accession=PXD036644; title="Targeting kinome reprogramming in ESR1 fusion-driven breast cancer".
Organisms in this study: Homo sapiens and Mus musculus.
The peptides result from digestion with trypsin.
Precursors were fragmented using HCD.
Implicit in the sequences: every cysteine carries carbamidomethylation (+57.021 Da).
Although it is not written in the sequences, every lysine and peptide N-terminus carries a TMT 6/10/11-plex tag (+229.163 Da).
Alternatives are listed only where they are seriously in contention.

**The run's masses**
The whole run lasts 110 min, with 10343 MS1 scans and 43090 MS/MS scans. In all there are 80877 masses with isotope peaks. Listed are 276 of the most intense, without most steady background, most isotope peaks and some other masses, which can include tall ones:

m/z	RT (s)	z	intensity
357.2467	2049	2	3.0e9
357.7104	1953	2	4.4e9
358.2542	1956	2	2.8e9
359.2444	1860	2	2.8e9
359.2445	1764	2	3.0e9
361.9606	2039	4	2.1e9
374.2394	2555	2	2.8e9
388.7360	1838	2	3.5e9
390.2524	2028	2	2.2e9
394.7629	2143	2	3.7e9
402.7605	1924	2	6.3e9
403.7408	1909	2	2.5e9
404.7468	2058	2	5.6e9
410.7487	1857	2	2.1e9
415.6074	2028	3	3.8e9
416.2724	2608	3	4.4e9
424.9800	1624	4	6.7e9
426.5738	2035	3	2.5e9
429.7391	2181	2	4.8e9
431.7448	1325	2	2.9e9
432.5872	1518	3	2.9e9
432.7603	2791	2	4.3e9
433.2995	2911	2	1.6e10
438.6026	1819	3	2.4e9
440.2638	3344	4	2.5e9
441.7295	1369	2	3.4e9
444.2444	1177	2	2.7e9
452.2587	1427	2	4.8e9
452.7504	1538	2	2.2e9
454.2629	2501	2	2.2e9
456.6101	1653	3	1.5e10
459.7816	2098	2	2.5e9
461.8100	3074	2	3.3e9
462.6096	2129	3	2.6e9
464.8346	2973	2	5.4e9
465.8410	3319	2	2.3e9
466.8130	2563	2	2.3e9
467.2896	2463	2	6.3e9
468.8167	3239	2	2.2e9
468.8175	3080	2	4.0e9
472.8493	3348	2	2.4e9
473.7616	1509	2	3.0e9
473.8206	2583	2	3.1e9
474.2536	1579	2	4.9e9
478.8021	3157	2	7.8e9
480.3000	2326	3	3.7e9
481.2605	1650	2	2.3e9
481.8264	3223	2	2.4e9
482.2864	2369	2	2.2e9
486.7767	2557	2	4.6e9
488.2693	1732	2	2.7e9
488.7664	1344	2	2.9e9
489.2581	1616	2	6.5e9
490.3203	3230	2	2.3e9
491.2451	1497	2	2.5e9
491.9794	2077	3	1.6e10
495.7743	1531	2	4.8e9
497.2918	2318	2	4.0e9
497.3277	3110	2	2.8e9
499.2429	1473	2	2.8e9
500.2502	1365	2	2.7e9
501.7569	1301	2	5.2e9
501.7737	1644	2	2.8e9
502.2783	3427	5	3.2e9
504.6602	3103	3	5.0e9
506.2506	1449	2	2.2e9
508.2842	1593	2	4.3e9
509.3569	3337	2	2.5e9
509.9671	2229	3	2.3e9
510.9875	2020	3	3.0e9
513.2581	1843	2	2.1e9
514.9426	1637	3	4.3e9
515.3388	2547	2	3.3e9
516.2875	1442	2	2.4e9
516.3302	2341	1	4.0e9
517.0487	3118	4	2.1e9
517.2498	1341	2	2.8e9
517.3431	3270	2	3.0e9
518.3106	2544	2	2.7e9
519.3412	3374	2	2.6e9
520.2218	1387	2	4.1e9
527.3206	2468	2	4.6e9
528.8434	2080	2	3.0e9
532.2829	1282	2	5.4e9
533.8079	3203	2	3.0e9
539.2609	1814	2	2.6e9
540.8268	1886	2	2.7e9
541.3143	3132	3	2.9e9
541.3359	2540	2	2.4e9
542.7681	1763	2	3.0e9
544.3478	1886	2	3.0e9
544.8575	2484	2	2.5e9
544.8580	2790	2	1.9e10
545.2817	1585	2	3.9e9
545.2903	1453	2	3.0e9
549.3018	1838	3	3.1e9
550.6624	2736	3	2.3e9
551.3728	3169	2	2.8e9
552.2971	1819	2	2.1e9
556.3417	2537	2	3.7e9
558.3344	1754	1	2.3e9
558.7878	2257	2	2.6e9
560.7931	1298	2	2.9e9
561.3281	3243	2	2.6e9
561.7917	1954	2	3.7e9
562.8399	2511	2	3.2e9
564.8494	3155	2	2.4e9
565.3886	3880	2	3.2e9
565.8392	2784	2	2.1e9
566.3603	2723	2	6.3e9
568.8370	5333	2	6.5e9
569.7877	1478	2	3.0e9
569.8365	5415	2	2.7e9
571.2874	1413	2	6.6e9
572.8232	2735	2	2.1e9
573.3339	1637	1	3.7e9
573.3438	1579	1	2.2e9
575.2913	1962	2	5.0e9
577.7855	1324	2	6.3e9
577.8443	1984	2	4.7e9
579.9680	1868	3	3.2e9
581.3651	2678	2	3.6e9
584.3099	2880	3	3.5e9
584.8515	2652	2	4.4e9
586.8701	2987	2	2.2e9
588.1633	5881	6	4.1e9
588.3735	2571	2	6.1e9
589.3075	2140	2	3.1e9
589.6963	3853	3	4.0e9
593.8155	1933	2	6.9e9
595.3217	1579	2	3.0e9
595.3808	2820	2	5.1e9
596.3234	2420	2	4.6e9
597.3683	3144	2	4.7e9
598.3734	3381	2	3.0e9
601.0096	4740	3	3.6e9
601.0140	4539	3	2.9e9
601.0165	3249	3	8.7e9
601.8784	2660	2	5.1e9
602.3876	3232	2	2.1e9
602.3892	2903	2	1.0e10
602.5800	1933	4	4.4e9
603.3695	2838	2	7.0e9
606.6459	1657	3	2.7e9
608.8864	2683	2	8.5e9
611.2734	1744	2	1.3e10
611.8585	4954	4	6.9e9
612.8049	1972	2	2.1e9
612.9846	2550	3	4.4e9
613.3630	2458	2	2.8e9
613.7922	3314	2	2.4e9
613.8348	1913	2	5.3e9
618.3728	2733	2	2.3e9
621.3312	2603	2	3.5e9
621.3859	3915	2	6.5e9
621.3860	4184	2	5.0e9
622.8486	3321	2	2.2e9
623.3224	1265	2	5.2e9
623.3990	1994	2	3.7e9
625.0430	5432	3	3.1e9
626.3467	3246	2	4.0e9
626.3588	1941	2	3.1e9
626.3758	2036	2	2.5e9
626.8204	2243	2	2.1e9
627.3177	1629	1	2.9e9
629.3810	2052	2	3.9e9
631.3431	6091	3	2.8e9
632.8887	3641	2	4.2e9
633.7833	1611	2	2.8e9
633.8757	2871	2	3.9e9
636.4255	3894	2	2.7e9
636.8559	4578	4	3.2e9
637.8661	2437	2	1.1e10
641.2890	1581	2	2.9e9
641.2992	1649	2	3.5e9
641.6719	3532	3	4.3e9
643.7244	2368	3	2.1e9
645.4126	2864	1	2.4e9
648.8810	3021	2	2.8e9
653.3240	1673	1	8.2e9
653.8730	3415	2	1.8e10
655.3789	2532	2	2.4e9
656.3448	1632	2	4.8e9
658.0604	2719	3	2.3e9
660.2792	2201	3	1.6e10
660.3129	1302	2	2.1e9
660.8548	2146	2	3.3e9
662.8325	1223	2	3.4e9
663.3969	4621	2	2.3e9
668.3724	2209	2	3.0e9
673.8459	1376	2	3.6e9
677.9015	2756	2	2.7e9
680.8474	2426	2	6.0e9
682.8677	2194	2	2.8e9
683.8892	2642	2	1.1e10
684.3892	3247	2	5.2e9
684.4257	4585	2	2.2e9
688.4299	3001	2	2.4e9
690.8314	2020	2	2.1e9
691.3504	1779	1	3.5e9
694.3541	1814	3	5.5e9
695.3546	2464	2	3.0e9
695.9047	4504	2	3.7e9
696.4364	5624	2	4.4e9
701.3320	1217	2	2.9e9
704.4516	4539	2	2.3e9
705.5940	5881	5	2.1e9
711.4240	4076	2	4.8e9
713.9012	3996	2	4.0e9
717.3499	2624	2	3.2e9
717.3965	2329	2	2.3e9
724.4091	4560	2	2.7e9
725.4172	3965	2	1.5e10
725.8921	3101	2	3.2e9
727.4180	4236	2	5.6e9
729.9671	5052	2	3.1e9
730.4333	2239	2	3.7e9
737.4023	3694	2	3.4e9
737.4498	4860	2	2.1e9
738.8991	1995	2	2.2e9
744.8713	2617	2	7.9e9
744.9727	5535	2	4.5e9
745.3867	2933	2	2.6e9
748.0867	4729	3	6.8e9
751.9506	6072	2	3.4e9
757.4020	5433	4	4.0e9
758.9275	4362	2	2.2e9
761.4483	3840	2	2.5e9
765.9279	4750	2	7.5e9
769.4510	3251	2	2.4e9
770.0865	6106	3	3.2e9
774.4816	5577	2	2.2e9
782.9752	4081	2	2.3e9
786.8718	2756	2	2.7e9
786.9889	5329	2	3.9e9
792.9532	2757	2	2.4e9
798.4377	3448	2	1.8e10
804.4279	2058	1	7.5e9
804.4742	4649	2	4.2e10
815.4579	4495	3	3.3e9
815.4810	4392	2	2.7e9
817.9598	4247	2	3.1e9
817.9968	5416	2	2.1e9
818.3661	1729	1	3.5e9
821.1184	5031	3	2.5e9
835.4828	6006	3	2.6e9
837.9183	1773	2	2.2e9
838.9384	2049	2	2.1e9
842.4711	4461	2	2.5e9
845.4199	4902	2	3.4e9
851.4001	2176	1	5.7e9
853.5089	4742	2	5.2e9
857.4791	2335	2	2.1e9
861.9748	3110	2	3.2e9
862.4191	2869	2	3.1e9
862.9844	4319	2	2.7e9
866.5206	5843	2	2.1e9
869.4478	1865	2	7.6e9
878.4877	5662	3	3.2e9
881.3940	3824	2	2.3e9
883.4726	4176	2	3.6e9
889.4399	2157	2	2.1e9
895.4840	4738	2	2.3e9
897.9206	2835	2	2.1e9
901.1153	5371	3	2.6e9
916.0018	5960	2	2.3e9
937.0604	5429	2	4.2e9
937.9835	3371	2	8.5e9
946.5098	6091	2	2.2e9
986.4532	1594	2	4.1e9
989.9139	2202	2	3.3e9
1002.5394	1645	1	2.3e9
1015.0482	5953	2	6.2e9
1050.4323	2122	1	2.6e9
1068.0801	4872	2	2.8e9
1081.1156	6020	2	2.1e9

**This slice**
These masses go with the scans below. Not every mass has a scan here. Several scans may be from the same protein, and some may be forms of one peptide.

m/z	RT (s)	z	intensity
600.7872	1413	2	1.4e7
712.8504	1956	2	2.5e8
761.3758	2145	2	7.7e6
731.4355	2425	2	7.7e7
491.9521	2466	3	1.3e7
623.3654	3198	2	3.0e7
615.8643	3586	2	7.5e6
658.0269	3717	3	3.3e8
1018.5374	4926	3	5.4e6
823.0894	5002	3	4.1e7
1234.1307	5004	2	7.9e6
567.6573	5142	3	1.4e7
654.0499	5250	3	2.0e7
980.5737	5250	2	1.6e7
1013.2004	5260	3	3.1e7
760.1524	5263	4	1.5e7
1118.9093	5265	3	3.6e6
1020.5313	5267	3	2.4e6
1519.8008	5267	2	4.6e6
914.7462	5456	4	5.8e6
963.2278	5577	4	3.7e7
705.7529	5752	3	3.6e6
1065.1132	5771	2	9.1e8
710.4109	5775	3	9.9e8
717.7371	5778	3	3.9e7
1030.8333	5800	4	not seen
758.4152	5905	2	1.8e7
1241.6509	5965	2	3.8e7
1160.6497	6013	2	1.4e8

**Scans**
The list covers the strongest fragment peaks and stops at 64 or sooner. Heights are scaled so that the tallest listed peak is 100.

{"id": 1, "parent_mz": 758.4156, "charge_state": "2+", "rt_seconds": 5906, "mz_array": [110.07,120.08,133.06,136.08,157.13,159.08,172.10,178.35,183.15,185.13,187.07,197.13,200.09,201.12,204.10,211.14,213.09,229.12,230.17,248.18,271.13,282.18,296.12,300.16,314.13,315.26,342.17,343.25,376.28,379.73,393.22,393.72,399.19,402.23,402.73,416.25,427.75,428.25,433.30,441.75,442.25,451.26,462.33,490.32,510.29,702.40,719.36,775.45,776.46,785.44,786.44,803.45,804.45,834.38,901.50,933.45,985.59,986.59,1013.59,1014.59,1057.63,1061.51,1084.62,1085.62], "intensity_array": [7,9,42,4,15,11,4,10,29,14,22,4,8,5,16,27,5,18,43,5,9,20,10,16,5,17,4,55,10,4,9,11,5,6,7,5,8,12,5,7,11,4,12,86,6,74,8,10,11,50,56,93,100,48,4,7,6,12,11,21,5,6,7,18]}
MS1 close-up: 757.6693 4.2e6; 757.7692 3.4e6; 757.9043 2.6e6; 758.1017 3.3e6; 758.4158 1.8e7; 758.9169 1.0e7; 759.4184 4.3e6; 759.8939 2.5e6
Annotation:
  133.06 y1+ +N
  204.10 y2+ +A
  343.25 b1+ +L
  490.32 b2+ +F
  702.40 b4+ +PD
  803.45 b5+ +T
  1013.59 b7+ +PL
  1084.62 b8+ +A
  187.07 y2-NH3+
  785.44 b5-H2O+
  315.26 a1+
  462.33 a2+
  775.45 a5+
  985.59 a7+
  157.13 internal LA-CO
  183.15 internal PL-CO
  185.13 internal LA
  201.12 internal LD-CO
  211.14 internal PL
  213.09 internal PD
  229.12 internal LD
  282.18 internal PLA
  296.12 internal PDT-H2O
  300.16 internal ALD
  314.13 internal PDT
  510.29 internal PLALD
  120.08 F immonium
  230.17 tag ion
Putative peptide: LFPDTPLALDAN
ID confidence: 99%
Source protein: Interleukin enhancer-binding factor 3 (ILF3, Q12906, Homo sapiens)

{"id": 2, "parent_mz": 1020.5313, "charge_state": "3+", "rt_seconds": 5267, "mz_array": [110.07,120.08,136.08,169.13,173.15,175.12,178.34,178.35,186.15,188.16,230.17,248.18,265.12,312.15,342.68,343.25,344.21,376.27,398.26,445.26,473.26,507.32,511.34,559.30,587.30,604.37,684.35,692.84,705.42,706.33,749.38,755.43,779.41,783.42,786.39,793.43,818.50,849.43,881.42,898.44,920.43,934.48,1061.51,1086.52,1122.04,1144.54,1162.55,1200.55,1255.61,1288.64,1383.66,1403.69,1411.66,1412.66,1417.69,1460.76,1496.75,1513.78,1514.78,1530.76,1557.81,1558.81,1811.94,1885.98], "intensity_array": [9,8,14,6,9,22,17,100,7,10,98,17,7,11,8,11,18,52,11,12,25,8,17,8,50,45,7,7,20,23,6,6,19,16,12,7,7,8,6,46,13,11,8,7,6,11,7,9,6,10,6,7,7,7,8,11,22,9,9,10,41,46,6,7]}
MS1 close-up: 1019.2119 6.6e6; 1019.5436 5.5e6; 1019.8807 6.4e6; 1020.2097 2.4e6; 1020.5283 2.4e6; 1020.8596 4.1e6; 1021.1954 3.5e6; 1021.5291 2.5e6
Annotation: none
Putative peptide: not identified

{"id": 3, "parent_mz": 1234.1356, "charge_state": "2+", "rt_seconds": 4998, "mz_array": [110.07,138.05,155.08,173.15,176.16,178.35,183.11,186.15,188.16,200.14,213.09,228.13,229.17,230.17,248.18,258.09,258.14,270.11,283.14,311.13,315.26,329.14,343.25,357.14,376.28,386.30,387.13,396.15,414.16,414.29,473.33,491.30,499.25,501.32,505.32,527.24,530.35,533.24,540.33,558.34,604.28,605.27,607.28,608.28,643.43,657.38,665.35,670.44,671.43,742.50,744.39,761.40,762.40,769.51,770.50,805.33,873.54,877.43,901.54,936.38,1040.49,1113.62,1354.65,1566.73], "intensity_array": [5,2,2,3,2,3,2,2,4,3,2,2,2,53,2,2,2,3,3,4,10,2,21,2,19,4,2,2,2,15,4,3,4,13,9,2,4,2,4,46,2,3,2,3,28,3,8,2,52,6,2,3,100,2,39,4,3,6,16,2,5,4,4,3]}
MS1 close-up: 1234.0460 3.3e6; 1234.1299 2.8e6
Annotation:
  376.28 y1+ +K
  505.32 y2+ +E
  665.35 y3+ +C
  762.40 y4+ +P
  877.43 y5+ +D
  1040.49 y6+ +Y
  1354.65 y10+
  1566.73 y12+ +PD
  343.25 b1+ +L
  414.29 b2+ +A
  501.32 b3+ +S
  558.34 b4+ +G
  671.43 b5+ +I
  770.50 b6+ +V
  901.54 b7+ +M
  1113.62 b9+ +PD
  744.39 y4-H2O+
  540.33 b4-H2O+
  315.26 a1+
  386.30 a2+
  473.33 a3+
  530.35 a4+
  643.43 a5+
  742.50 a6+
  873.54 a7+
  213.09 internal PD
  258.09 internal PC
  258.14 internal SGI
  270.11 internal PDG
  357.14 internal PDGS
  387.13 internal PCE
  414.16 internal PDGSG
  527.24 internal PDGSGI
  230.17 tag ion
Putative peptide: LASGIVMPDGSGIYDPCEK
ID confidence: 99%
Source protein: Interleukin enhancer-binding factor 3 (ILF3, Q12906, Homo sapiens)

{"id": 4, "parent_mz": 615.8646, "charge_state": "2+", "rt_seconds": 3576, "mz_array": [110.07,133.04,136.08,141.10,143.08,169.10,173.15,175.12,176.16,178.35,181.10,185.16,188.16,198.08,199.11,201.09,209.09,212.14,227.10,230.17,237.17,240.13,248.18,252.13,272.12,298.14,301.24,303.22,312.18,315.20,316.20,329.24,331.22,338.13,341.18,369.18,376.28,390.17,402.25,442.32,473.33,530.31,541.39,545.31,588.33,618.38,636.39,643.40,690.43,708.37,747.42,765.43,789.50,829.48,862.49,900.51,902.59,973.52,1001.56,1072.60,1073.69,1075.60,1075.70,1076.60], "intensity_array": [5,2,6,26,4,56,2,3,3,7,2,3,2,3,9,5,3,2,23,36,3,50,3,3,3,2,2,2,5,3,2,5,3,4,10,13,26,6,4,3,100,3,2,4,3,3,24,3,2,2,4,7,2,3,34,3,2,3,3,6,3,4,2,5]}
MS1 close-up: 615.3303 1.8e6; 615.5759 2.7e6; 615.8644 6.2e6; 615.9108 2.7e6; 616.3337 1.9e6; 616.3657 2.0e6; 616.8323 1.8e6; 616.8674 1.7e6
Annotation:
  175.12 y1+ +R
  312.18 y2+ +H
  900.51 y7+
  331.22 b1+ +T
  402.25 b2+ +A
  530.31 b3+ +Q
  643.40 b4+ +L
  303.22 a1+
  110.07 H immonium
  136.08 Y immonium
  230.17 tag ion
Putative peptide: TAQLYLHR
ID confidence: 60%
Source protein: Cytochrome P450 4A12A (Cyp4a12a, Q91WL5, Mus musculus) (or a close relative), if the peptide is right

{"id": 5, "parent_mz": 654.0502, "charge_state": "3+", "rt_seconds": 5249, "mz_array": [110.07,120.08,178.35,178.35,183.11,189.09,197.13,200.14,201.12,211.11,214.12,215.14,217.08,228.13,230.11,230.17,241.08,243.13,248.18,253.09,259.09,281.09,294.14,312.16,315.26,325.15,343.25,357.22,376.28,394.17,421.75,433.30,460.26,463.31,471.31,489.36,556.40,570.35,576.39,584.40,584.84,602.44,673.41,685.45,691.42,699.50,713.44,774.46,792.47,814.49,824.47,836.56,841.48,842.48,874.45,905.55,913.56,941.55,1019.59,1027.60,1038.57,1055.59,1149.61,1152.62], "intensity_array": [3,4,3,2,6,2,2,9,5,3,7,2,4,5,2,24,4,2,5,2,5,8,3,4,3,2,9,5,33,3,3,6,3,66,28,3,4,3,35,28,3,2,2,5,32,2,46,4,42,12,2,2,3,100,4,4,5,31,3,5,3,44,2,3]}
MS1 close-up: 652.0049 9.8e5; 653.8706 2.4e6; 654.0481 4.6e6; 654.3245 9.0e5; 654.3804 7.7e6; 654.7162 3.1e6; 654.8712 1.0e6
Annotation:
  376.28 y1+ +K
  463.31 y2+ +S
  576.39 y3+ +L
  691.42 y4+ +D
  792.47 y5+ +T
  905.55 y6+ +I
  1019.59 y7+ +N
  343.25 b1+ +L
  471.31 b2+ +Q
  584.40 b3+ +L
  713.44 b4+ +E
  842.48 b5+ +E
  941.55 b6+ +V
  1055.59 b7+ +N
  673.41 y4-H2O+
  774.46 y5-H2O+
  824.47 b5-H2O+
  1038.57 b7-NH3+
  315.26 a1+
  556.40 a3+
  685.45 a4+
  814.49 a5+
  913.56 a6+
  1027.60 a7+
  183.11 internal LS-H2O
  189.09 internal TD-CO
  197.13 internal IT-H2O
  200.14 internal NI-CO
  201.12 internal LS
  214.12 internal VN
  215.14 internal IT
  217.08 internal TD
  228.13 internal NI
  241.08 internal EE-H2O
  243.13 internal LE
  259.09 internal EE
  230.17 tag ion
Putative peptide: LQLEEVNITDLSK
ID confidence: 99%
Source protein: Interleukin-1 receptor antagonist protein (Il1rn, P25085, Mus musculus)

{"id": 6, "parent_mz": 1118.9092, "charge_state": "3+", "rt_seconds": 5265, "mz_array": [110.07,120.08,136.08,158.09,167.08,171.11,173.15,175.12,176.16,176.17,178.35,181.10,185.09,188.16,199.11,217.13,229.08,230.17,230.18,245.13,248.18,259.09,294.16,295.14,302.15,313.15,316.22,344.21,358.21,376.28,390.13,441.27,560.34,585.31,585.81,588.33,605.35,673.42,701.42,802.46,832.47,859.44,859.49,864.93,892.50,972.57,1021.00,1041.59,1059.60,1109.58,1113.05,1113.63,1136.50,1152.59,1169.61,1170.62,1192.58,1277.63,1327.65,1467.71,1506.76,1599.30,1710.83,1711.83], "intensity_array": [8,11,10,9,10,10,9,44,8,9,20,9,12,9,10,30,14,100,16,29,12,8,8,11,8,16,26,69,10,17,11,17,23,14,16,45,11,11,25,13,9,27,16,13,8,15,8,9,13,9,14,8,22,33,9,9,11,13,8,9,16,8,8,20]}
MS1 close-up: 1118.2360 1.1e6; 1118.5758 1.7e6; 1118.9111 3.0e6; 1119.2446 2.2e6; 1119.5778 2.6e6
Annotation: none
Putative peptide: none found

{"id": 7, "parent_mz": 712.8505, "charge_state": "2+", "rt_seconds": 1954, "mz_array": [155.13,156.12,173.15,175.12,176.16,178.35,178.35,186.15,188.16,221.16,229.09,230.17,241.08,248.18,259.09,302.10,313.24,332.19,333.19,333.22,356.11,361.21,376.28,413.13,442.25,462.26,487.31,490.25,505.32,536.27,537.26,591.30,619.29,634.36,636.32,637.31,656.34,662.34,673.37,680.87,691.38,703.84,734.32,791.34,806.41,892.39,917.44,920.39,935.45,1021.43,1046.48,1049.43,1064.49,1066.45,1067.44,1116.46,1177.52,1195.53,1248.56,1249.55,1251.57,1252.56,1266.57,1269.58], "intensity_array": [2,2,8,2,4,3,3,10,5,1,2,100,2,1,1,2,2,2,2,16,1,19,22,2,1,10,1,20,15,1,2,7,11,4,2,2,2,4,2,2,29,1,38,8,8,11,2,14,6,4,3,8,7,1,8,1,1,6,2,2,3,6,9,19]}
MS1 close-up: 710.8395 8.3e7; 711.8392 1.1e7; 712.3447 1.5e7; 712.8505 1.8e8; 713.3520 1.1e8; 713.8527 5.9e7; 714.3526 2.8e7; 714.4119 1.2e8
Annotation:
  376.28 y1+ +K
  505.32 y2+ +E
  634.36 y3+ +E
  691.38 y4+ +G
  806.41 y5+ +D
  935.45 y6+ +E
  1064.49 y7+ +E
  361.21 b1+ +M
  490.25 b2+ +E
  619.29 b3+ +E
  734.32 b4+ +D
  791.34 b5+ +G
  920.39 b6+ +E
  1049.43 b7+ +E
  487.31 y2-H2O+
  673.37 y4-H2O+
  917.44 y6-H2O+
  1046.48 y7-H2O+
  333.22 a1+
  462.26 a2+
  591.30 a3+
  892.39 a6+
  1021.43 a7+
  703.84 parent-H2O++
  241.08 internal EE-H2O
  259.09 internal EE
  302.10 internal EDG
  230.17 tag ion
Putative peptide: MEEDGEEK
ID confidence: 99%
Source protein: Interleukin enhancer-binding factor 3 (ILF3, Q12906, Homo sapiens)

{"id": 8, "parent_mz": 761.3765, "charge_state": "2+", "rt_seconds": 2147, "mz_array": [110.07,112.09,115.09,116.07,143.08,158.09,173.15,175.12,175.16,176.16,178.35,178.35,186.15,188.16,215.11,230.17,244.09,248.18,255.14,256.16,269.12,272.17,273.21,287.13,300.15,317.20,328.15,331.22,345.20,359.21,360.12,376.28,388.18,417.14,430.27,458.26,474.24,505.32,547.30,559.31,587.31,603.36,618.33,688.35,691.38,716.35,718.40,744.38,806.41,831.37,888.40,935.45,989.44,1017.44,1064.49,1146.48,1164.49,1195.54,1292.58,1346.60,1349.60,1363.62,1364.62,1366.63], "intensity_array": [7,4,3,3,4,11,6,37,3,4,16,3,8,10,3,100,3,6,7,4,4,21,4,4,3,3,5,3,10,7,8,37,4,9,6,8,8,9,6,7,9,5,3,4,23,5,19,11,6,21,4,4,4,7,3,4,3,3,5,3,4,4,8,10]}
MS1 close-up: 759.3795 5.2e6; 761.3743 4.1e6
Relative to scan 7, this peptide measures about 97.05 Da heavier. Shared peaks include scan 7's y1+, y2+, y4+, y5+, y6+ and y7+. Shifted by that mass: scan 7's b1+ to 458.26 (b2+ here), b2+ to 587.31 (b3+ here), b3+ to 716.35 (b4+ here), b4+ to 831.37 (b5+ here), b5+ to 888.40 (b6+ here).
Annotation:
  376.28 y1+ +K
  505.32 y2+ +E
  691.38 y4+ +GE
  806.41 y5+ +D
  935.45 y6+ +E
  1064.49 y7+ +E
  1195.54 y8+ +M
  458.26 b2+ +PM
  587.31 b3+ +E
  716.35 b4+ +E
  831.37 b5+ +D
  888.40 b6+ +G
  1017.44 b7+ +E
  1146.48 b8+ +E
  430.27 a2+
  559.31 a3+
  688.35 a4+
  989.44 a7+
  230.17 tag ion
Putative peptide: PMEEDGEEK
ID confidence: 99%
Source protein: Interleukin enhancer-binding factor 3 (ILF3, Q12906, Homo sapiens)

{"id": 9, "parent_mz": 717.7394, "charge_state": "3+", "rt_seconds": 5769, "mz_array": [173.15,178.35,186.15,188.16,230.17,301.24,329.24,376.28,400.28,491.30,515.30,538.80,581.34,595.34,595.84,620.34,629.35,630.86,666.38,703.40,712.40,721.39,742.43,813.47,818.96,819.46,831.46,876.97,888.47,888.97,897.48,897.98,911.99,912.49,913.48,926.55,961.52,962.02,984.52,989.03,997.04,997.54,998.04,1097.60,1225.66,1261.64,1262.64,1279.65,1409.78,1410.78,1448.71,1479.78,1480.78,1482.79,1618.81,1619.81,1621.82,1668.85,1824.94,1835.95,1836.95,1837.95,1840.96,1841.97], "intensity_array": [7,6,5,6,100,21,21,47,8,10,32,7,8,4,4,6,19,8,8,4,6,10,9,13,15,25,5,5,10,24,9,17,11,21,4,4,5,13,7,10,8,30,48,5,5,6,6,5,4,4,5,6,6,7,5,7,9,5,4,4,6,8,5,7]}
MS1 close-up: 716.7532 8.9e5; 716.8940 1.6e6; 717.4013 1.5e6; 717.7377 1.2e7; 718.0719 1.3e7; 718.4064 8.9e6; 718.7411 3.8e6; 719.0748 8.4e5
Annotation: none
Putative peptide: no confident match

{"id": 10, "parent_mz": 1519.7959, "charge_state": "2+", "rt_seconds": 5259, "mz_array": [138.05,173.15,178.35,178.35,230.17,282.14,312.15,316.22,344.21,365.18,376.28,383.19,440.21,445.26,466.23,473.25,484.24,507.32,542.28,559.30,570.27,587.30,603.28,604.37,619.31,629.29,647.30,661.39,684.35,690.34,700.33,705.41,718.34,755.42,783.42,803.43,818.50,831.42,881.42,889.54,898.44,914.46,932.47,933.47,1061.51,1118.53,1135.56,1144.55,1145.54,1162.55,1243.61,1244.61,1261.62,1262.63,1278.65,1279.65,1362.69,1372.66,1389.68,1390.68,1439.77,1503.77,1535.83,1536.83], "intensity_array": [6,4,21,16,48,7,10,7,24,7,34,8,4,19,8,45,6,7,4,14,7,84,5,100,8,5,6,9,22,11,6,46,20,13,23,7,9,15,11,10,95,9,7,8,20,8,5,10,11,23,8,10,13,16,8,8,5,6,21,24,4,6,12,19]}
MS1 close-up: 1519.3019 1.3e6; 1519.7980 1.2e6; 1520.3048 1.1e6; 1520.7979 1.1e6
Annotation:
  376.28 y1+ +K
  507.32 y2+ +M
  604.37 y3+ +P
  705.41 y4+ +T
  818.50 y5+ +I
  889.54 y6+ +A
  1535.83 y12+
  344.21 b1+ +N
  473.25 b2+ +E
  587.30 b3+ +N
  684.35 b4+ +P
  783.42 b5+ +V
  898.44 b6+ +D
  1061.51 b7+ +Y
  1162.55 b8+ +T
  1261.62 b9+ +V
  1389.68 b10+ +Q
  570.27 b3-NH3+
  881.42 b6-NH3+
  1144.55 b8-H2O+
  1243.61 b9-H2O+
  1372.66 b10-NH3+
  316.22 a1+
  445.26 a2+
  559.30 a3+
  755.42 a5+
  282.14 internal PPS
  312.15 internal PVD
  383.19 internal PPST
  440.21 internal ENPV
  484.24 internal PPSTT
  647.30 internal PPSTTY
  230.17 tag ion
  1145.54 b8-H2O+ isotope
  1244.61 b9-H2O+ isotope
  1262.63 b9+ isotope
  1390.68 b10+ isotope
  1536.83 y12+ isotope
Putative peptide: NENPVDYTVQIPPSTTYAITPMK isolated at M+1
ID confidence: 90%
Other contenders: NENPVDYTVQ[+0.9840]IPPSTTYAITPMK (10%)
Source protein: Interleukin enhancer-binding factor 3 (ILF3, Q12906, Homo sapiens)

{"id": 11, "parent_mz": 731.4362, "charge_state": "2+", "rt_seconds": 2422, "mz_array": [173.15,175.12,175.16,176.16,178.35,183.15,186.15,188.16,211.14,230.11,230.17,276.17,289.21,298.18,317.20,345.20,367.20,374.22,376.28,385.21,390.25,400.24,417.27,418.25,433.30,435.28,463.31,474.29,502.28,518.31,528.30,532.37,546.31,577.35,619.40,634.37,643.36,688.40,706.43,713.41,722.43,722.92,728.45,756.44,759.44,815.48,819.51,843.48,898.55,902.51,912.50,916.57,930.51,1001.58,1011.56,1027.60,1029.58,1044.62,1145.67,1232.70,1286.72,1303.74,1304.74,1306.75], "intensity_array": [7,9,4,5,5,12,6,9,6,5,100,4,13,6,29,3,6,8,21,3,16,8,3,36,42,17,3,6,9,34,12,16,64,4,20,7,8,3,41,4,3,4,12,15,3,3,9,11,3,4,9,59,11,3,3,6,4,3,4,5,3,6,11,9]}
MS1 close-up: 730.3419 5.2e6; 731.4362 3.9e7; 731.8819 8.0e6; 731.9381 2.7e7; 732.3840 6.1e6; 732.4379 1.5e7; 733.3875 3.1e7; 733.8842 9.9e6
Annotation:
  376.28 y1+ +K
  433.30 y2+ +G
  532.37 y3+ +V
  619.40 y4+ +S
  706.43 y5+ +S
  819.51 y6+ +I
  916.57 y7+ +P
  1044.62 y8+ +Q
  1145.67 y9+ +T
  317.20 b1+ +S
  418.25 b2+ +T
  546.31 b3+ +Q
  643.36 b4+ +P
  756.44 b5+ +I
  843.48 b6+ +S
  930.51 b7+ +S
  1029.58 b8+ +V
  898.55 y7-H2O+
  1027.60 y8-NH3+
  400.24 b2-H2O+
  528.30 b3-H2O+
  912.50 b7-H2O+
  1011.56 b8-H2O+
  289.21 a1+
  390.25 a2+
  518.31 a3+
  728.45 a5+
  815.48 a6+
  902.51 a7+
  1001.58 a8+
  722.43 parent-H2O++
  722.92 parent-NH3++
  183.15 internal PI-CO
  211.14 internal PI
  230.11 internal TQ
  298.18 internal PIS
  385.21 internal PISS
  230.17 tag ion
Putative peptide: STQPISSVGK
ID confidence: 99%
Source protein: E3 ubiquitin-protein ligase RBBP6 (RBBP6, Q7Z6E9, Homo sapiens)

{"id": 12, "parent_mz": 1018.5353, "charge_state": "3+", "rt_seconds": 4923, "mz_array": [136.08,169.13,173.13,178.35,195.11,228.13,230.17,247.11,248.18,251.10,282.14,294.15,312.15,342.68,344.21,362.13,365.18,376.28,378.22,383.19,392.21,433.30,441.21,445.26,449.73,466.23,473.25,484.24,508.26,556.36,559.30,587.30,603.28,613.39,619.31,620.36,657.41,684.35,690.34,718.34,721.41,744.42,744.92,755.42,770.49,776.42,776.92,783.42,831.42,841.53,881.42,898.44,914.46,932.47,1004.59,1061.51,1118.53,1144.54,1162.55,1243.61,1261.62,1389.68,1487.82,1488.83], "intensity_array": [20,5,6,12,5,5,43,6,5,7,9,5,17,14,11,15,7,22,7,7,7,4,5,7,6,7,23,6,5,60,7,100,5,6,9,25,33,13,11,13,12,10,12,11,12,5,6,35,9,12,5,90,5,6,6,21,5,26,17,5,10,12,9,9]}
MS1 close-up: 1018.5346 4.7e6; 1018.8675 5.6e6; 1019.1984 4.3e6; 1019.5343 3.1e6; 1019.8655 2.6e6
Annotation:
  376.28 y1+ +K
  620.36 y3+ +PM[+15.9949]
  721.41 y4+ +T
  776.42 y12++
  344.21 b1+ +N
  473.25 b2+ +E
  587.30 b3+ +N
  684.35 b4+ +P
  783.42 b5+ +V
  898.44 b6+ +D
  1061.51 b7+ +Y
  1162.55 b8+ +T
  1261.62 b9+ +V
  1389.68 b10+ +Q
  556.36 y3-CH4SO+
  657.41 y4-CH4SO+
  770.49 y5-CH4SO+
  841.53 y6-CH4SO+
  1004.59 y7-CH4SO+
  1487.82 y12-CH4SO+
  744.42 y12-CH4SO++
  881.42 b6-NH3+
  1144.54 b8-H2O+
  1243.61 b9-H2O+
  445.26 a2+
  559.30 a3+
  755.42 a5+
  195.11 internal PP
  228.13 internal VQ
  282.14 internal PPS
  312.15 internal PVD
  383.19 internal PPST
  484.24 internal PPSTT
  136.08 Y immonium
  230.17 tag ion
  744.92 y12-CH4SO++ isotope
  776.92 y12++ isotope
  1488.83 y12-CH4SO+ isotope
Putative peptide: NENPVDYTVQIPPSTTYAITPM[+15.9949]K
ID confidence: 99%
Source protein: Interleukin enhancer-binding factor 3 (ILF3, Q12906, Homo sapiens)

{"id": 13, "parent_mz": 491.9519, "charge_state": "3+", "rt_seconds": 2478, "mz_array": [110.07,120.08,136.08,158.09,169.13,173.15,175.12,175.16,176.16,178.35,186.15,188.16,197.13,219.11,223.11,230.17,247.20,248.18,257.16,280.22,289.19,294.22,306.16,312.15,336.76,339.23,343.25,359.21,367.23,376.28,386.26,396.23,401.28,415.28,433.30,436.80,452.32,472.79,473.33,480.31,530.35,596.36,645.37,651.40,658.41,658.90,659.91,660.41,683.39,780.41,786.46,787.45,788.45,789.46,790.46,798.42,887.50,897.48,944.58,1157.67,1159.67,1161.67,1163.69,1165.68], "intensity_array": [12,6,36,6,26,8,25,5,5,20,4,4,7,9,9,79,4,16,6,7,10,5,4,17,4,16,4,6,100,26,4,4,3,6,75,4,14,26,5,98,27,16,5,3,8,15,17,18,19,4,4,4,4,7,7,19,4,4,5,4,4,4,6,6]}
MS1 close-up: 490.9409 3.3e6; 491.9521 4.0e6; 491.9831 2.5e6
Annotation:
  376.28 y1+ +K
  433.30 y2+ +G
  596.36 y3+ +Y
  683.39 y4+ +S
  798.42 y5+ +D
  897.48 y6+ +V
  367.23 b1+ +H
  480.31 b2+ +I
  289.19 b3++ +P
  396.23 b5++ +VD
  780.41 y5-H2O+
  339.23 a1+
  452.32 a2+
  169.13 internal PV-CO
  197.13 internal PV
  312.15 internal PVD
  110.07 H immonium
  136.08 Y immonium
  230.17 tag ion
Putative peptide: HIPVDSYGK
ID confidence: 99%
Source protein: GDP-fucose protein O-fucosyltransferase 4 (FUT11, Q495W5, Homo sapiens)

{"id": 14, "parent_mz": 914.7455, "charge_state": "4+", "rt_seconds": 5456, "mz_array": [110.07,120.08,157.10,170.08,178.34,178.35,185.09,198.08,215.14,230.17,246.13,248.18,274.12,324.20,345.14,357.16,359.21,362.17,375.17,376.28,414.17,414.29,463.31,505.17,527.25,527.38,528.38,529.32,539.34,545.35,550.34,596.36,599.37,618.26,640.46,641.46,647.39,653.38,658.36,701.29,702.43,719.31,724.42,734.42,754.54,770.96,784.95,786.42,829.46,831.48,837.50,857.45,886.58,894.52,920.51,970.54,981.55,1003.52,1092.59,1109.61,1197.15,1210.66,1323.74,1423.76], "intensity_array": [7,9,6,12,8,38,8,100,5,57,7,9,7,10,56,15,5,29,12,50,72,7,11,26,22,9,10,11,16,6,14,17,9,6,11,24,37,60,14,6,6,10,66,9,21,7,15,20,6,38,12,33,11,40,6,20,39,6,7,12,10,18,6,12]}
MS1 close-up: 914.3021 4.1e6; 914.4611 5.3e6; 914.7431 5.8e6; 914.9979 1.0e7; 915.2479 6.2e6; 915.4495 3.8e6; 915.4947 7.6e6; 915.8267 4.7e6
Annotation:
  376.28 y1+ +K
  463.31 y2+ +S
  550.34 y3+ +S
  647.39 y4+ +P
  324.20 y4++
  734.42 y5+ +S
  831.48 y6+ +P
  1003.52 y8+ +GD
  359.21 b1+ +E
  529.32 b3+ +GL
  658.36 b4+ +E
  786.42 b5+ +Q
  857.45 b6+ +A
  970.54 b7+ +L
  784.95 b11++
  920.51 b14++ +PSS
  1197.15 b19++
  829.46 a6+
  599.37 internal PSGK
  120.08 F immonium
  230.17 tag ion
Putative peptide: EGLEQALPSGKPSSPVELDLFGDPSPSSK
ID confidence: 99%
Source protein: Epsin-3 (EPN3, Q9H201, Homo sapiens)

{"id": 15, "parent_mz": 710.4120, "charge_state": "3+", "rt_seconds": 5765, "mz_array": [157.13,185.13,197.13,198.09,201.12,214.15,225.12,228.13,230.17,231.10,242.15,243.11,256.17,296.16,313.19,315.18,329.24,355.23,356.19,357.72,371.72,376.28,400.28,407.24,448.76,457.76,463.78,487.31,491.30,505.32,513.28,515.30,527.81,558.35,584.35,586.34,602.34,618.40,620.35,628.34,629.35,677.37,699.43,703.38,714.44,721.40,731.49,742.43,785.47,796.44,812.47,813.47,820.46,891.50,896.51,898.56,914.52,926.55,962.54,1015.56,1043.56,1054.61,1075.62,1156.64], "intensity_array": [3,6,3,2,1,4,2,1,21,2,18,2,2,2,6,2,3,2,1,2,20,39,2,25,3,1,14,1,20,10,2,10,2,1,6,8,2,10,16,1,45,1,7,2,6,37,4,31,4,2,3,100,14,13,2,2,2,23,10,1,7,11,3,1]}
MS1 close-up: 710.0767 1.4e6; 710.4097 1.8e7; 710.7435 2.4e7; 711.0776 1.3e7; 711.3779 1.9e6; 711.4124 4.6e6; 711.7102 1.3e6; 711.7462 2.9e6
Annotation:
  376.28 y1+ +K
  491.30 y2+ +D
  620.35 y3+ +E
  721.40 y4+ +T
  820.46 y5+ +V
  891.50 y6+ +A
  962.54 y7+ +A
  1075.62 y8+ +L
  329.24 b1+ +V
  400.28 b2+ +A
  515.30 b3+ +D
  629.35 b4+ +N
  742.43 b5+ +L
  813.47 b6+ +A
  926.55 b7+ +I
  1054.61 b8+ +Q
  602.34 y3-H2O+
  703.38 y4-H2O+
  796.44 b6-NH3+
  487.31 a3+
  714.44 a5+
  785.47 a6+
  898.56 a7+
  157.13 internal LA-CO
  185.13 internal LA
  201.12 internal VT
  214.15 internal IQ-CO
  228.13 internal NL
  231.10 internal TE
  242.15 internal IQ
  256.17 internal LAA
  313.19 internal AIQ
  355.23 internal IQL
  230.17 tag ion
Putative peptide: VADNLAIQLAAVTEDK
ID confidence: 99%
Source protein: Interleukin enhancer-binding factor 3 (ILF3, Q12906, Homo sapiens)

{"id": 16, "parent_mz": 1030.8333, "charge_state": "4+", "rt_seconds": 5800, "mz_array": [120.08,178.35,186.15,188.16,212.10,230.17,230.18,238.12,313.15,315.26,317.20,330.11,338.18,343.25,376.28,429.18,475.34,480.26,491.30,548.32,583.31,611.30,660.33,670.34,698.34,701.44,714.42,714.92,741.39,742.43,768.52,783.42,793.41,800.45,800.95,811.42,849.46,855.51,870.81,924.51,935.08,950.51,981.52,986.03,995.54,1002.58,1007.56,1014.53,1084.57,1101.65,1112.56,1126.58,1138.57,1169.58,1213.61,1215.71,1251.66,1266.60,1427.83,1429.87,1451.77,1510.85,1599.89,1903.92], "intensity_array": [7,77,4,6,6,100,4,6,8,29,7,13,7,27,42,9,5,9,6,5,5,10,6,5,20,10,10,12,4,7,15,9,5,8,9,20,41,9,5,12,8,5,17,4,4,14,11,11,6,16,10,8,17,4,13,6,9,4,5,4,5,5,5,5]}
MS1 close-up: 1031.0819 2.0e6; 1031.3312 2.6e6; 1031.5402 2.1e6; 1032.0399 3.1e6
Annotation:
  376.28 y1+ +K
  491.30 y2+ +D
  701.44 y4+ +PL
  1427.83 y11+
  714.42 y11++
  1599.89 y13+ +GD
  800.45 y13++
  1126.58 y20++
  343.25 b1+ +I
  742.43 b5+
  855.51 b6+ +L
  1002.58 b7+ +F
  1101.65 b8+ +V
  935.08 b13++
  315.26 a1+
  313.15 internal PNT
  660.33 internal PNTSLF
  768.52 internal PLTVK
  120.08 F immonium
  230.17 tag ion
  714.92 y11++ isotope
  800.95 y13++ isotope
Putative peptide: IPNTSLFVPLTVKPQGPSADGDVGAELTRPLDK
ID confidence: 90%
Source protein: ATP-dependent RNA helicase SUPV3L1, mitochondrial (SUPV3L1, Q8IYB8, Homo sapiens)

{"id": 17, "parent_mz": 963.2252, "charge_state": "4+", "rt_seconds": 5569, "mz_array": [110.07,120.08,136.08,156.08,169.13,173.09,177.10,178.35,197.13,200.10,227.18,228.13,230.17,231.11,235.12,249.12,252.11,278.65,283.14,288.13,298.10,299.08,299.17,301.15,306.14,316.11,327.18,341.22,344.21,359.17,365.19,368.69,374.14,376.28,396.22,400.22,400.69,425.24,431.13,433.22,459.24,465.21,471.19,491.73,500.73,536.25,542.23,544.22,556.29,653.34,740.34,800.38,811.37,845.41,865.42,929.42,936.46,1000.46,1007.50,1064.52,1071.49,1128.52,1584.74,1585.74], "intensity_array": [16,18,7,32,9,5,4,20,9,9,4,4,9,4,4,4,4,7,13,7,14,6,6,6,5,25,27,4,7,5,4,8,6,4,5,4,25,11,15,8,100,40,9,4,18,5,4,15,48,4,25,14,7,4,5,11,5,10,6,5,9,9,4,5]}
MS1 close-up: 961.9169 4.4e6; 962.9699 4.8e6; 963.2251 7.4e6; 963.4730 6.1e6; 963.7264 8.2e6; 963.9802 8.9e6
Annotation: none
Putative peptide: unknown

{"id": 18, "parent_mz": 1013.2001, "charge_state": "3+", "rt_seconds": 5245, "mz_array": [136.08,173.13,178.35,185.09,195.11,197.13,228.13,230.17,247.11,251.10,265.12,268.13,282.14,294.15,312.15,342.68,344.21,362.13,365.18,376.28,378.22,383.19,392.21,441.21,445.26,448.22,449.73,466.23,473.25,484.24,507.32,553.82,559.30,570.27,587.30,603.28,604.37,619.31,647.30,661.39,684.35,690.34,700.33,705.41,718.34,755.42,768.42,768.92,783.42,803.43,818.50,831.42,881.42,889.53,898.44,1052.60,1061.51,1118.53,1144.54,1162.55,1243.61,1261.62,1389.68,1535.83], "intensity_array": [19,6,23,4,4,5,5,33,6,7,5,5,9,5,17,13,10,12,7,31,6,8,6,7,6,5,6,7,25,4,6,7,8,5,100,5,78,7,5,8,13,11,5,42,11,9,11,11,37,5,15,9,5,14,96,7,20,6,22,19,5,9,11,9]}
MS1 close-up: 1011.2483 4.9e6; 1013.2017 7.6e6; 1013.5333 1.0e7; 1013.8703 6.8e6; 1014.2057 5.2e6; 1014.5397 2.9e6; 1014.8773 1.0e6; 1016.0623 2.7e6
Against scan 12, the neutral mass is about 16.01 Da lighter. The peaks in common include that scan's b4+, b5+, b6+, b7+, b8+, b9+, b10+ and y1+. Moved by the same mass, divided by the ion's charge: that scan's y3+ to 604.37, y4+ to 705.41, y12++ to 768.42.
Annotation:
  376.28 y1+ +K
  507.32 y2+ +M
  604.37 y3+ +P
  705.41 y4+ +T
  818.50 y5+ +I
  889.53 y6+ +A
  1052.60 y7+ +Y
  1535.83 y12+
  768.42 y12++
  344.21 b1+ +N
  473.25 b2+ +E
  587.30 b3+ +N
  684.35 b4+ +P
  783.42 b5+ +V
  898.44 b6+ +D
  1061.51 b7+ +Y
  1162.55 b8+ +T
  1261.62 b9+ +V
  1389.68 b10+ +Q
  570.27 b3-NH3+
  881.42 b6-NH3+
  1144.54 b8-H2O+
  1243.61 b9-H2O+
  445.26 a2+
  559.30 a3+
  755.42 a5+
  185.09 internal PS
  195.11 internal PP
  197.13 internal PV
  228.13 internal VQ
  247.11 internal YT-H2O
  265.12 internal YT
  282.14 internal PPS
  312.15 internal PVD
  383.19 internal PPST
  484.24 internal PPSTT
  647.30 internal PPSTTY
  136.08 Y immonium
  230.17 tag ion
  768.92 y12++ isotope
Putative peptide: NENPVDYTVQIPPSTTYAITPMK
ID confidence: 99%
Source protein: Interleukin enhancer-binding factor 3 (ILF3, Q12906, Homo sapiens)

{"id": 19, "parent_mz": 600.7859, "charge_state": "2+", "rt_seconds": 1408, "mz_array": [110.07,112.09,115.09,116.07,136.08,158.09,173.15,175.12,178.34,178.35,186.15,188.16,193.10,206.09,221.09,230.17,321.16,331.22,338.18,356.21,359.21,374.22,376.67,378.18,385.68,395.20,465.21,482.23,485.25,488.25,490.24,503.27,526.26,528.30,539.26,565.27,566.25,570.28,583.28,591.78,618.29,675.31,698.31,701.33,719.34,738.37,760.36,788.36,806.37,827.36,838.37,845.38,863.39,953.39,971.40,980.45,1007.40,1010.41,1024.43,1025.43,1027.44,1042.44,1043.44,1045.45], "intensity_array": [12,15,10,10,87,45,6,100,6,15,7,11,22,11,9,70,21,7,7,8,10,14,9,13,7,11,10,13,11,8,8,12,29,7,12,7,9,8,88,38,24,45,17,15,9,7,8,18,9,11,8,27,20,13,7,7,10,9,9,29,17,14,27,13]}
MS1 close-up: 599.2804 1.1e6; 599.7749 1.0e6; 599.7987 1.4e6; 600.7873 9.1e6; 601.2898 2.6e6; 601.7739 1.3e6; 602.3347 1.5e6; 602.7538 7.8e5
Annotation:
  175.12 y1+ +R
  526.26 y4+ +YST
  698.31 y6+ +GD
  827.36 y7+ +E
  374.22 b2+ +SG
  503.27 b3+ +E
  675.31 b5+ +GD
  838.37 b6+ +Y
  158.09 y1-NH3+
  356.21 b2-H2O+
  485.25 b3-H2O+
  591.78 parent-H2O++
  112.09 R-NH3 immonium
  136.08 Y immonium
  230.17 tag ion
Putative peptide: SGEGDYSTR
ID confidence: 85%
Other contenders: SGEDGYSTR (15%)
Source protein: Prolyl 4-hydroxylase subunit alpha-1 (P4ha1, Q60715, Mus musculus)

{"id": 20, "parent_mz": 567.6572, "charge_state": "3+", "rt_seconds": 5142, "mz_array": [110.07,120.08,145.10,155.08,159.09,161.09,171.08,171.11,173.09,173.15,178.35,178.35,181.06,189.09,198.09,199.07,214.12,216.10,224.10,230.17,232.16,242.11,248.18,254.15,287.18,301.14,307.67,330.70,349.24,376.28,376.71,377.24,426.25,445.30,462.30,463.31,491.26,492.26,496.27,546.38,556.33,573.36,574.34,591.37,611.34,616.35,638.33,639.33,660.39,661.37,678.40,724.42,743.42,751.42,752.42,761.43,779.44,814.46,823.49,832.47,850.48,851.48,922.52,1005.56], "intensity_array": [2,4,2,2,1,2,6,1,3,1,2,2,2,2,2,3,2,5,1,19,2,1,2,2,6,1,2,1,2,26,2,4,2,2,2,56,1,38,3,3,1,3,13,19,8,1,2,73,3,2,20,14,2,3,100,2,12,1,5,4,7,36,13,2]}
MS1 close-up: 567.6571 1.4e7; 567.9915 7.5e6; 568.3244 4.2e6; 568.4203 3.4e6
Annotation:
  376.28 y1+ +K
  463.31 y2+ +S
  232.16 y2++
  591.37 y3+ +Q
  678.40 y4+ +S
  779.44 y5+ +T
  850.48 y6+ +A
  377.24 b1+ +F
  492.26 b2+ +D
  639.33 b3+ +F
  752.42 b4+ +L
  851.48 b5+ +V
  922.52 b6+ +A
  445.30 y2-H2O+
  573.36 y3-H2O+
  574.34 y3-NH3+
  287.18 y3-H2O++
  660.39 y4-H2O+
  661.37 y4-NH3+
  330.70 y4-H2O++
  761.43 y5-H2O+
  832.47 y6-H2O+
  1005.56 b7-H2O+
  349.24 a1+
  611.34 a3+
  724.42 a4+
  823.49 a5+
  145.10 internal AT-CO
  155.08 internal AT-H2O
  161.09 internal TS-CO
  171.08 internal TS-H2O
  171.11 internal VA
  173.09 internal AT
  189.09 internal TS
  198.09 internal SQ-H2O
  216.10 internal SQ
  120.08 F immonium
  230.17 tag ion
Putative peptide: FDFLVATSQSK
ID confidence: 99%
Source protein: Synergin gamma (SYNRG, Q9UMZ2, Homo sapiens)

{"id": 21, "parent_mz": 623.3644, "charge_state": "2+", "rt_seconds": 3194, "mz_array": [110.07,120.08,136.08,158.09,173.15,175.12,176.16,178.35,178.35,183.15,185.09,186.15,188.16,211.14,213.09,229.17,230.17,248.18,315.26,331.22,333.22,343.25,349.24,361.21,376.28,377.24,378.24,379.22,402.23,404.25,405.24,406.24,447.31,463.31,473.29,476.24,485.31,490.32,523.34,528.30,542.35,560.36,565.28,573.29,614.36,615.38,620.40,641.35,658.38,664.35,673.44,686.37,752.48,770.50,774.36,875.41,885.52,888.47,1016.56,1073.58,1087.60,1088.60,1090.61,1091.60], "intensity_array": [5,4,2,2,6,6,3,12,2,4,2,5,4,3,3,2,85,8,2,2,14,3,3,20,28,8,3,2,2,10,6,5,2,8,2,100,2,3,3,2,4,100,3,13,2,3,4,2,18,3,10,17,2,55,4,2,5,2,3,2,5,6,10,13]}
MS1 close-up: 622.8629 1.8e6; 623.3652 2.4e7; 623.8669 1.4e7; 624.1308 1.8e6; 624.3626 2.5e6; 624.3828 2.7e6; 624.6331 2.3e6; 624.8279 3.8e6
Annotation:
  376.28 y1+ +K
  463.31 y2+ +S
  560.36 y3+ +P
  673.44 y4+ +L
  770.50 y5+ +P
  885.52 y6+ +D
  361.21 b1+ +M
  476.24 b2+ +D
  573.29 b3+ +P
  686.37 b4+ +L
  542.35 y3-H2O+
  752.48 y5-H2O+
  377.24 y5-NH3++
  333.22 a1+
  658.38 a4+
  614.36 parent-H2O++
  183.15 internal PL-CO
  185.09 internal PS
  211.14 internal PL
  213.09 internal DP
  230.17 tag ion
Putative peptide: MDPLPSK
ID confidence: 99%
Source protein: Interleukin enhancer-binding factor 3 (ILF3, Q12906, Homo sapiens)

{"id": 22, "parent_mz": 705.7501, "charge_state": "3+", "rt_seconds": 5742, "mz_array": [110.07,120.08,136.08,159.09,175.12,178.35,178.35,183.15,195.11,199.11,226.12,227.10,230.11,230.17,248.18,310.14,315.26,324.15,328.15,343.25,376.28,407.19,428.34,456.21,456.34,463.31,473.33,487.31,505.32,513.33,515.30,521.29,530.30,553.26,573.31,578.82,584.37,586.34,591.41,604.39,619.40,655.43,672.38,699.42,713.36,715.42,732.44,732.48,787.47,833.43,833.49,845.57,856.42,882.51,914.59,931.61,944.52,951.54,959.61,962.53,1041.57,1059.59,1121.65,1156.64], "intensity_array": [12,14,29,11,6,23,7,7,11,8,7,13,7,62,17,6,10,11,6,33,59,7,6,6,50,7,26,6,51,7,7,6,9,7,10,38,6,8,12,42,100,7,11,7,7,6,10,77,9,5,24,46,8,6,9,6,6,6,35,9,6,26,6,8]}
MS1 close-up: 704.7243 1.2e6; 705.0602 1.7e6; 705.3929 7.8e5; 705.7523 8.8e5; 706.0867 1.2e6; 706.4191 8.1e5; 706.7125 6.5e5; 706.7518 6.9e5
Annotation:
  376.28 y1+ +K
  505.32 y2+ +E
  604.39 y3+ +V
  732.44 y4+ +Q
  833.49 y5+ +T
  962.53 y6+ +E
  1059.59 y7+ +P
  530.30 y7++
  1156.64 y8+ +P
  578.82 y8++
  343.25 b1+ +L
  456.34 b2+ +L
  619.40 b3+ +Y
  732.48 b4+ +I
  845.57 b5+ +L
  959.61 b6+ +N
  487.31 y2-H2O+
  715.42 y4-NH3+
  944.52 y6-H2O+
  1041.57 y7-H2O+
  521.29 y7-H2O++
  315.26 a1+
  428.34 a2+
  591.41 a3+
  931.61 a6+
  195.11 internal PP
  199.11 internal PE-CO
  227.10 internal PE
  230.11 internal TQ
  310.14 internal PET-H2O
  324.15 internal PPE
  328.15 internal PET
  456.21 internal PETQ
  553.26 internal PPETQ
  136.08 Y immonium
  230.17 tag ion
Putative peptide: LLYILNPPETQVEK
ID confidence: 99%
Source protein: E3 ubiquitin-protein ligase RBBP6 (RBBP6, Q7Z6E9, Homo sapiens)

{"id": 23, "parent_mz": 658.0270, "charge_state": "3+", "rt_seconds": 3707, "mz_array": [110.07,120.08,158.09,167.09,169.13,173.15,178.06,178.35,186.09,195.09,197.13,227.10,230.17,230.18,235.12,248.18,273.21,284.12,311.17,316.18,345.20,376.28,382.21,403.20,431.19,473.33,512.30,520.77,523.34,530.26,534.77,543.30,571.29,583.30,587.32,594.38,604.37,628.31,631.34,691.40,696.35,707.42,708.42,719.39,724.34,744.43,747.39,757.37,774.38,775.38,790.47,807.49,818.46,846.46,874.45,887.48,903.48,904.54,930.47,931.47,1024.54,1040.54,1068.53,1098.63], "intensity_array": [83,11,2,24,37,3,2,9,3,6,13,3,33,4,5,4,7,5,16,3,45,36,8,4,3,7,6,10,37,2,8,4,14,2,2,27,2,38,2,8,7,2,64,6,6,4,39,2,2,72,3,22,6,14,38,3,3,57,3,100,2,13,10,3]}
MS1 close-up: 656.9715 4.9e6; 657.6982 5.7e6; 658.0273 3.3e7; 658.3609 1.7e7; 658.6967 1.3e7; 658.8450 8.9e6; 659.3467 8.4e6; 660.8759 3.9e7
Annotation:
  376.28 y1+ +K
  523.34 y2+ +F
  594.38 y3+ +A
  708.42 y4+ +N
  807.49 y5+ +V
  904.54 y6+ +P
  1098.63 y8+ +GH
  345.20 b1+ +D
  571.29 b3+ +PE
  628.31 b4+ +G
  775.38 b5+ +F
  874.45 b6+ +V
  931.47 b7+ +G
  1068.53 b8+ +H
  534.77 b8++
  583.30 b9++ +P
  691.40 y4-NH3+
  790.47 y5-NH3+
  757.37 b5-H2O+
  543.30 a3+
  747.39 a5+
  846.46 a6+
  903.48 a7+
  1040.54 a8+
  158.09 internal NA-CO
  167.09 internal GH-CO
  169.13 internal PV-CO
  186.09 internal NA
  195.09 internal GH
  197.13 internal PV
  227.10 internal PE
  235.12 internal HP
  284.12 internal PEG
  311.17 internal PVN
  382.21 internal PVNA
  431.19 internal PEGF
  530.26 internal PEGFV
  110.07 H immonium
  120.08 F immonium
  230.17 tag ion
Putative peptide: DPEGFVGHPVNAFK
ID confidence: 99%
Source protein: Prolyl 4-hydroxylase subunit alpha-1 (P4ha1, Q60715, Mus musculus)

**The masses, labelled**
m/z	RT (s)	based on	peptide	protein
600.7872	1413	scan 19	SGEGDYSTR	P4ha1
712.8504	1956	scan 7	MEEDGEEK	ILF3
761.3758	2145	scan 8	PMEEDGEEK	ILF3
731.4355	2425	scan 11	STQPISSVGK	RBBP6
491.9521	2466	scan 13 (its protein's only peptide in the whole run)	HIPVDSYGK	FUT11 (rests on one peptide)
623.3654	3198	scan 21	MDPLPSK	ILF3
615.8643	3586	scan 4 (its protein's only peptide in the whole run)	TAQLYLHR (uncertain)	Cyp4a12a (or a close relative), if the peptide is right (rests on one peptide)
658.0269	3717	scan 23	DPEGFVGHPVNAFK	P4ha1
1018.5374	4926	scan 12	NENPVDYTVQIPPSTTYAITPM[+15.9949]K	ILF3
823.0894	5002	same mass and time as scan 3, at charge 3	LASGIVMPDGSGIYDPCEK	ILF3
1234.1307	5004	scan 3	LASGIVMPDGSGIYDPCEK	ILF3
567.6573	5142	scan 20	FDFLVATSQSK	SYNRG
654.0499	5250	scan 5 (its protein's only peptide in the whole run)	LQLEEVNITDLSK	Il1rn (rests on one peptide)
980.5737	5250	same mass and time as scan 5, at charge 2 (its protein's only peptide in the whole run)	LQLEEVNITDLSK	Il1rn (rests on one peptide)
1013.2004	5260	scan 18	NENPVDYTVQIPPSTTYAITPMK	ILF3
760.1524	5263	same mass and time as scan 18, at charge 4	NENPVDYTVQIPPSTTYAITPMK	ILF3
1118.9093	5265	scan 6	unlabelled	-
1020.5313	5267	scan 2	unlabelled	-
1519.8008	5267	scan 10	NENPVDYTVQIPPSTTYAITPMK isolated at M+1	ILF3
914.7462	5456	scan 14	EGLEQALPSGKPSSPVELDLFGDPSPSSK	EPN3
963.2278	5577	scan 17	unlabelled	-
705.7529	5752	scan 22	LLYILNPPETQVEK	RBBP6
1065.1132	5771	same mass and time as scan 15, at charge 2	VADNLAIQLAAVTEDK	ILF3
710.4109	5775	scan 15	VADNLAIQLAAVTEDK	ILF3
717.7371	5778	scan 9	unlabelled	-
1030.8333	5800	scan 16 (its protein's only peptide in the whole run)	IPNTSLFVPLTVKPQGPSADGDVGAELTRPLDK	SUPV3L1 (rests on one peptide)
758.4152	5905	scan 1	LFPDTPLALDAN	ILF3
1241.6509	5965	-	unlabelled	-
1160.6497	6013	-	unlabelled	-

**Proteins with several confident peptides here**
- Scans 1, 3, 7, 8, 10, 12, 15, 18 and 21: 7 peptides of Interleukin enhancer-binding factor 3 (ILF3, Q12906, Homo sapiens). These scans cover residues 128-143, 279-297, 336-342, 349-371, 373-381 and 588-599 of its 894 residues.
- Scans 11 and 22: 2 peptides of E3 ubiquitin-protein ligase RBBP6 (RBBP6, Q7Z6E9, Homo sapiens). These scans cover residues 1335-1344 and 1587-1600 of its 1792 residues.
- Scans 19 and 23: 2 peptides of Prolyl 4-hydroxylase subunit alpha-1 (P4ha1, Q60715, Mus musculus). These scans cover residues 73-86 and 491-499 of its 534 residues.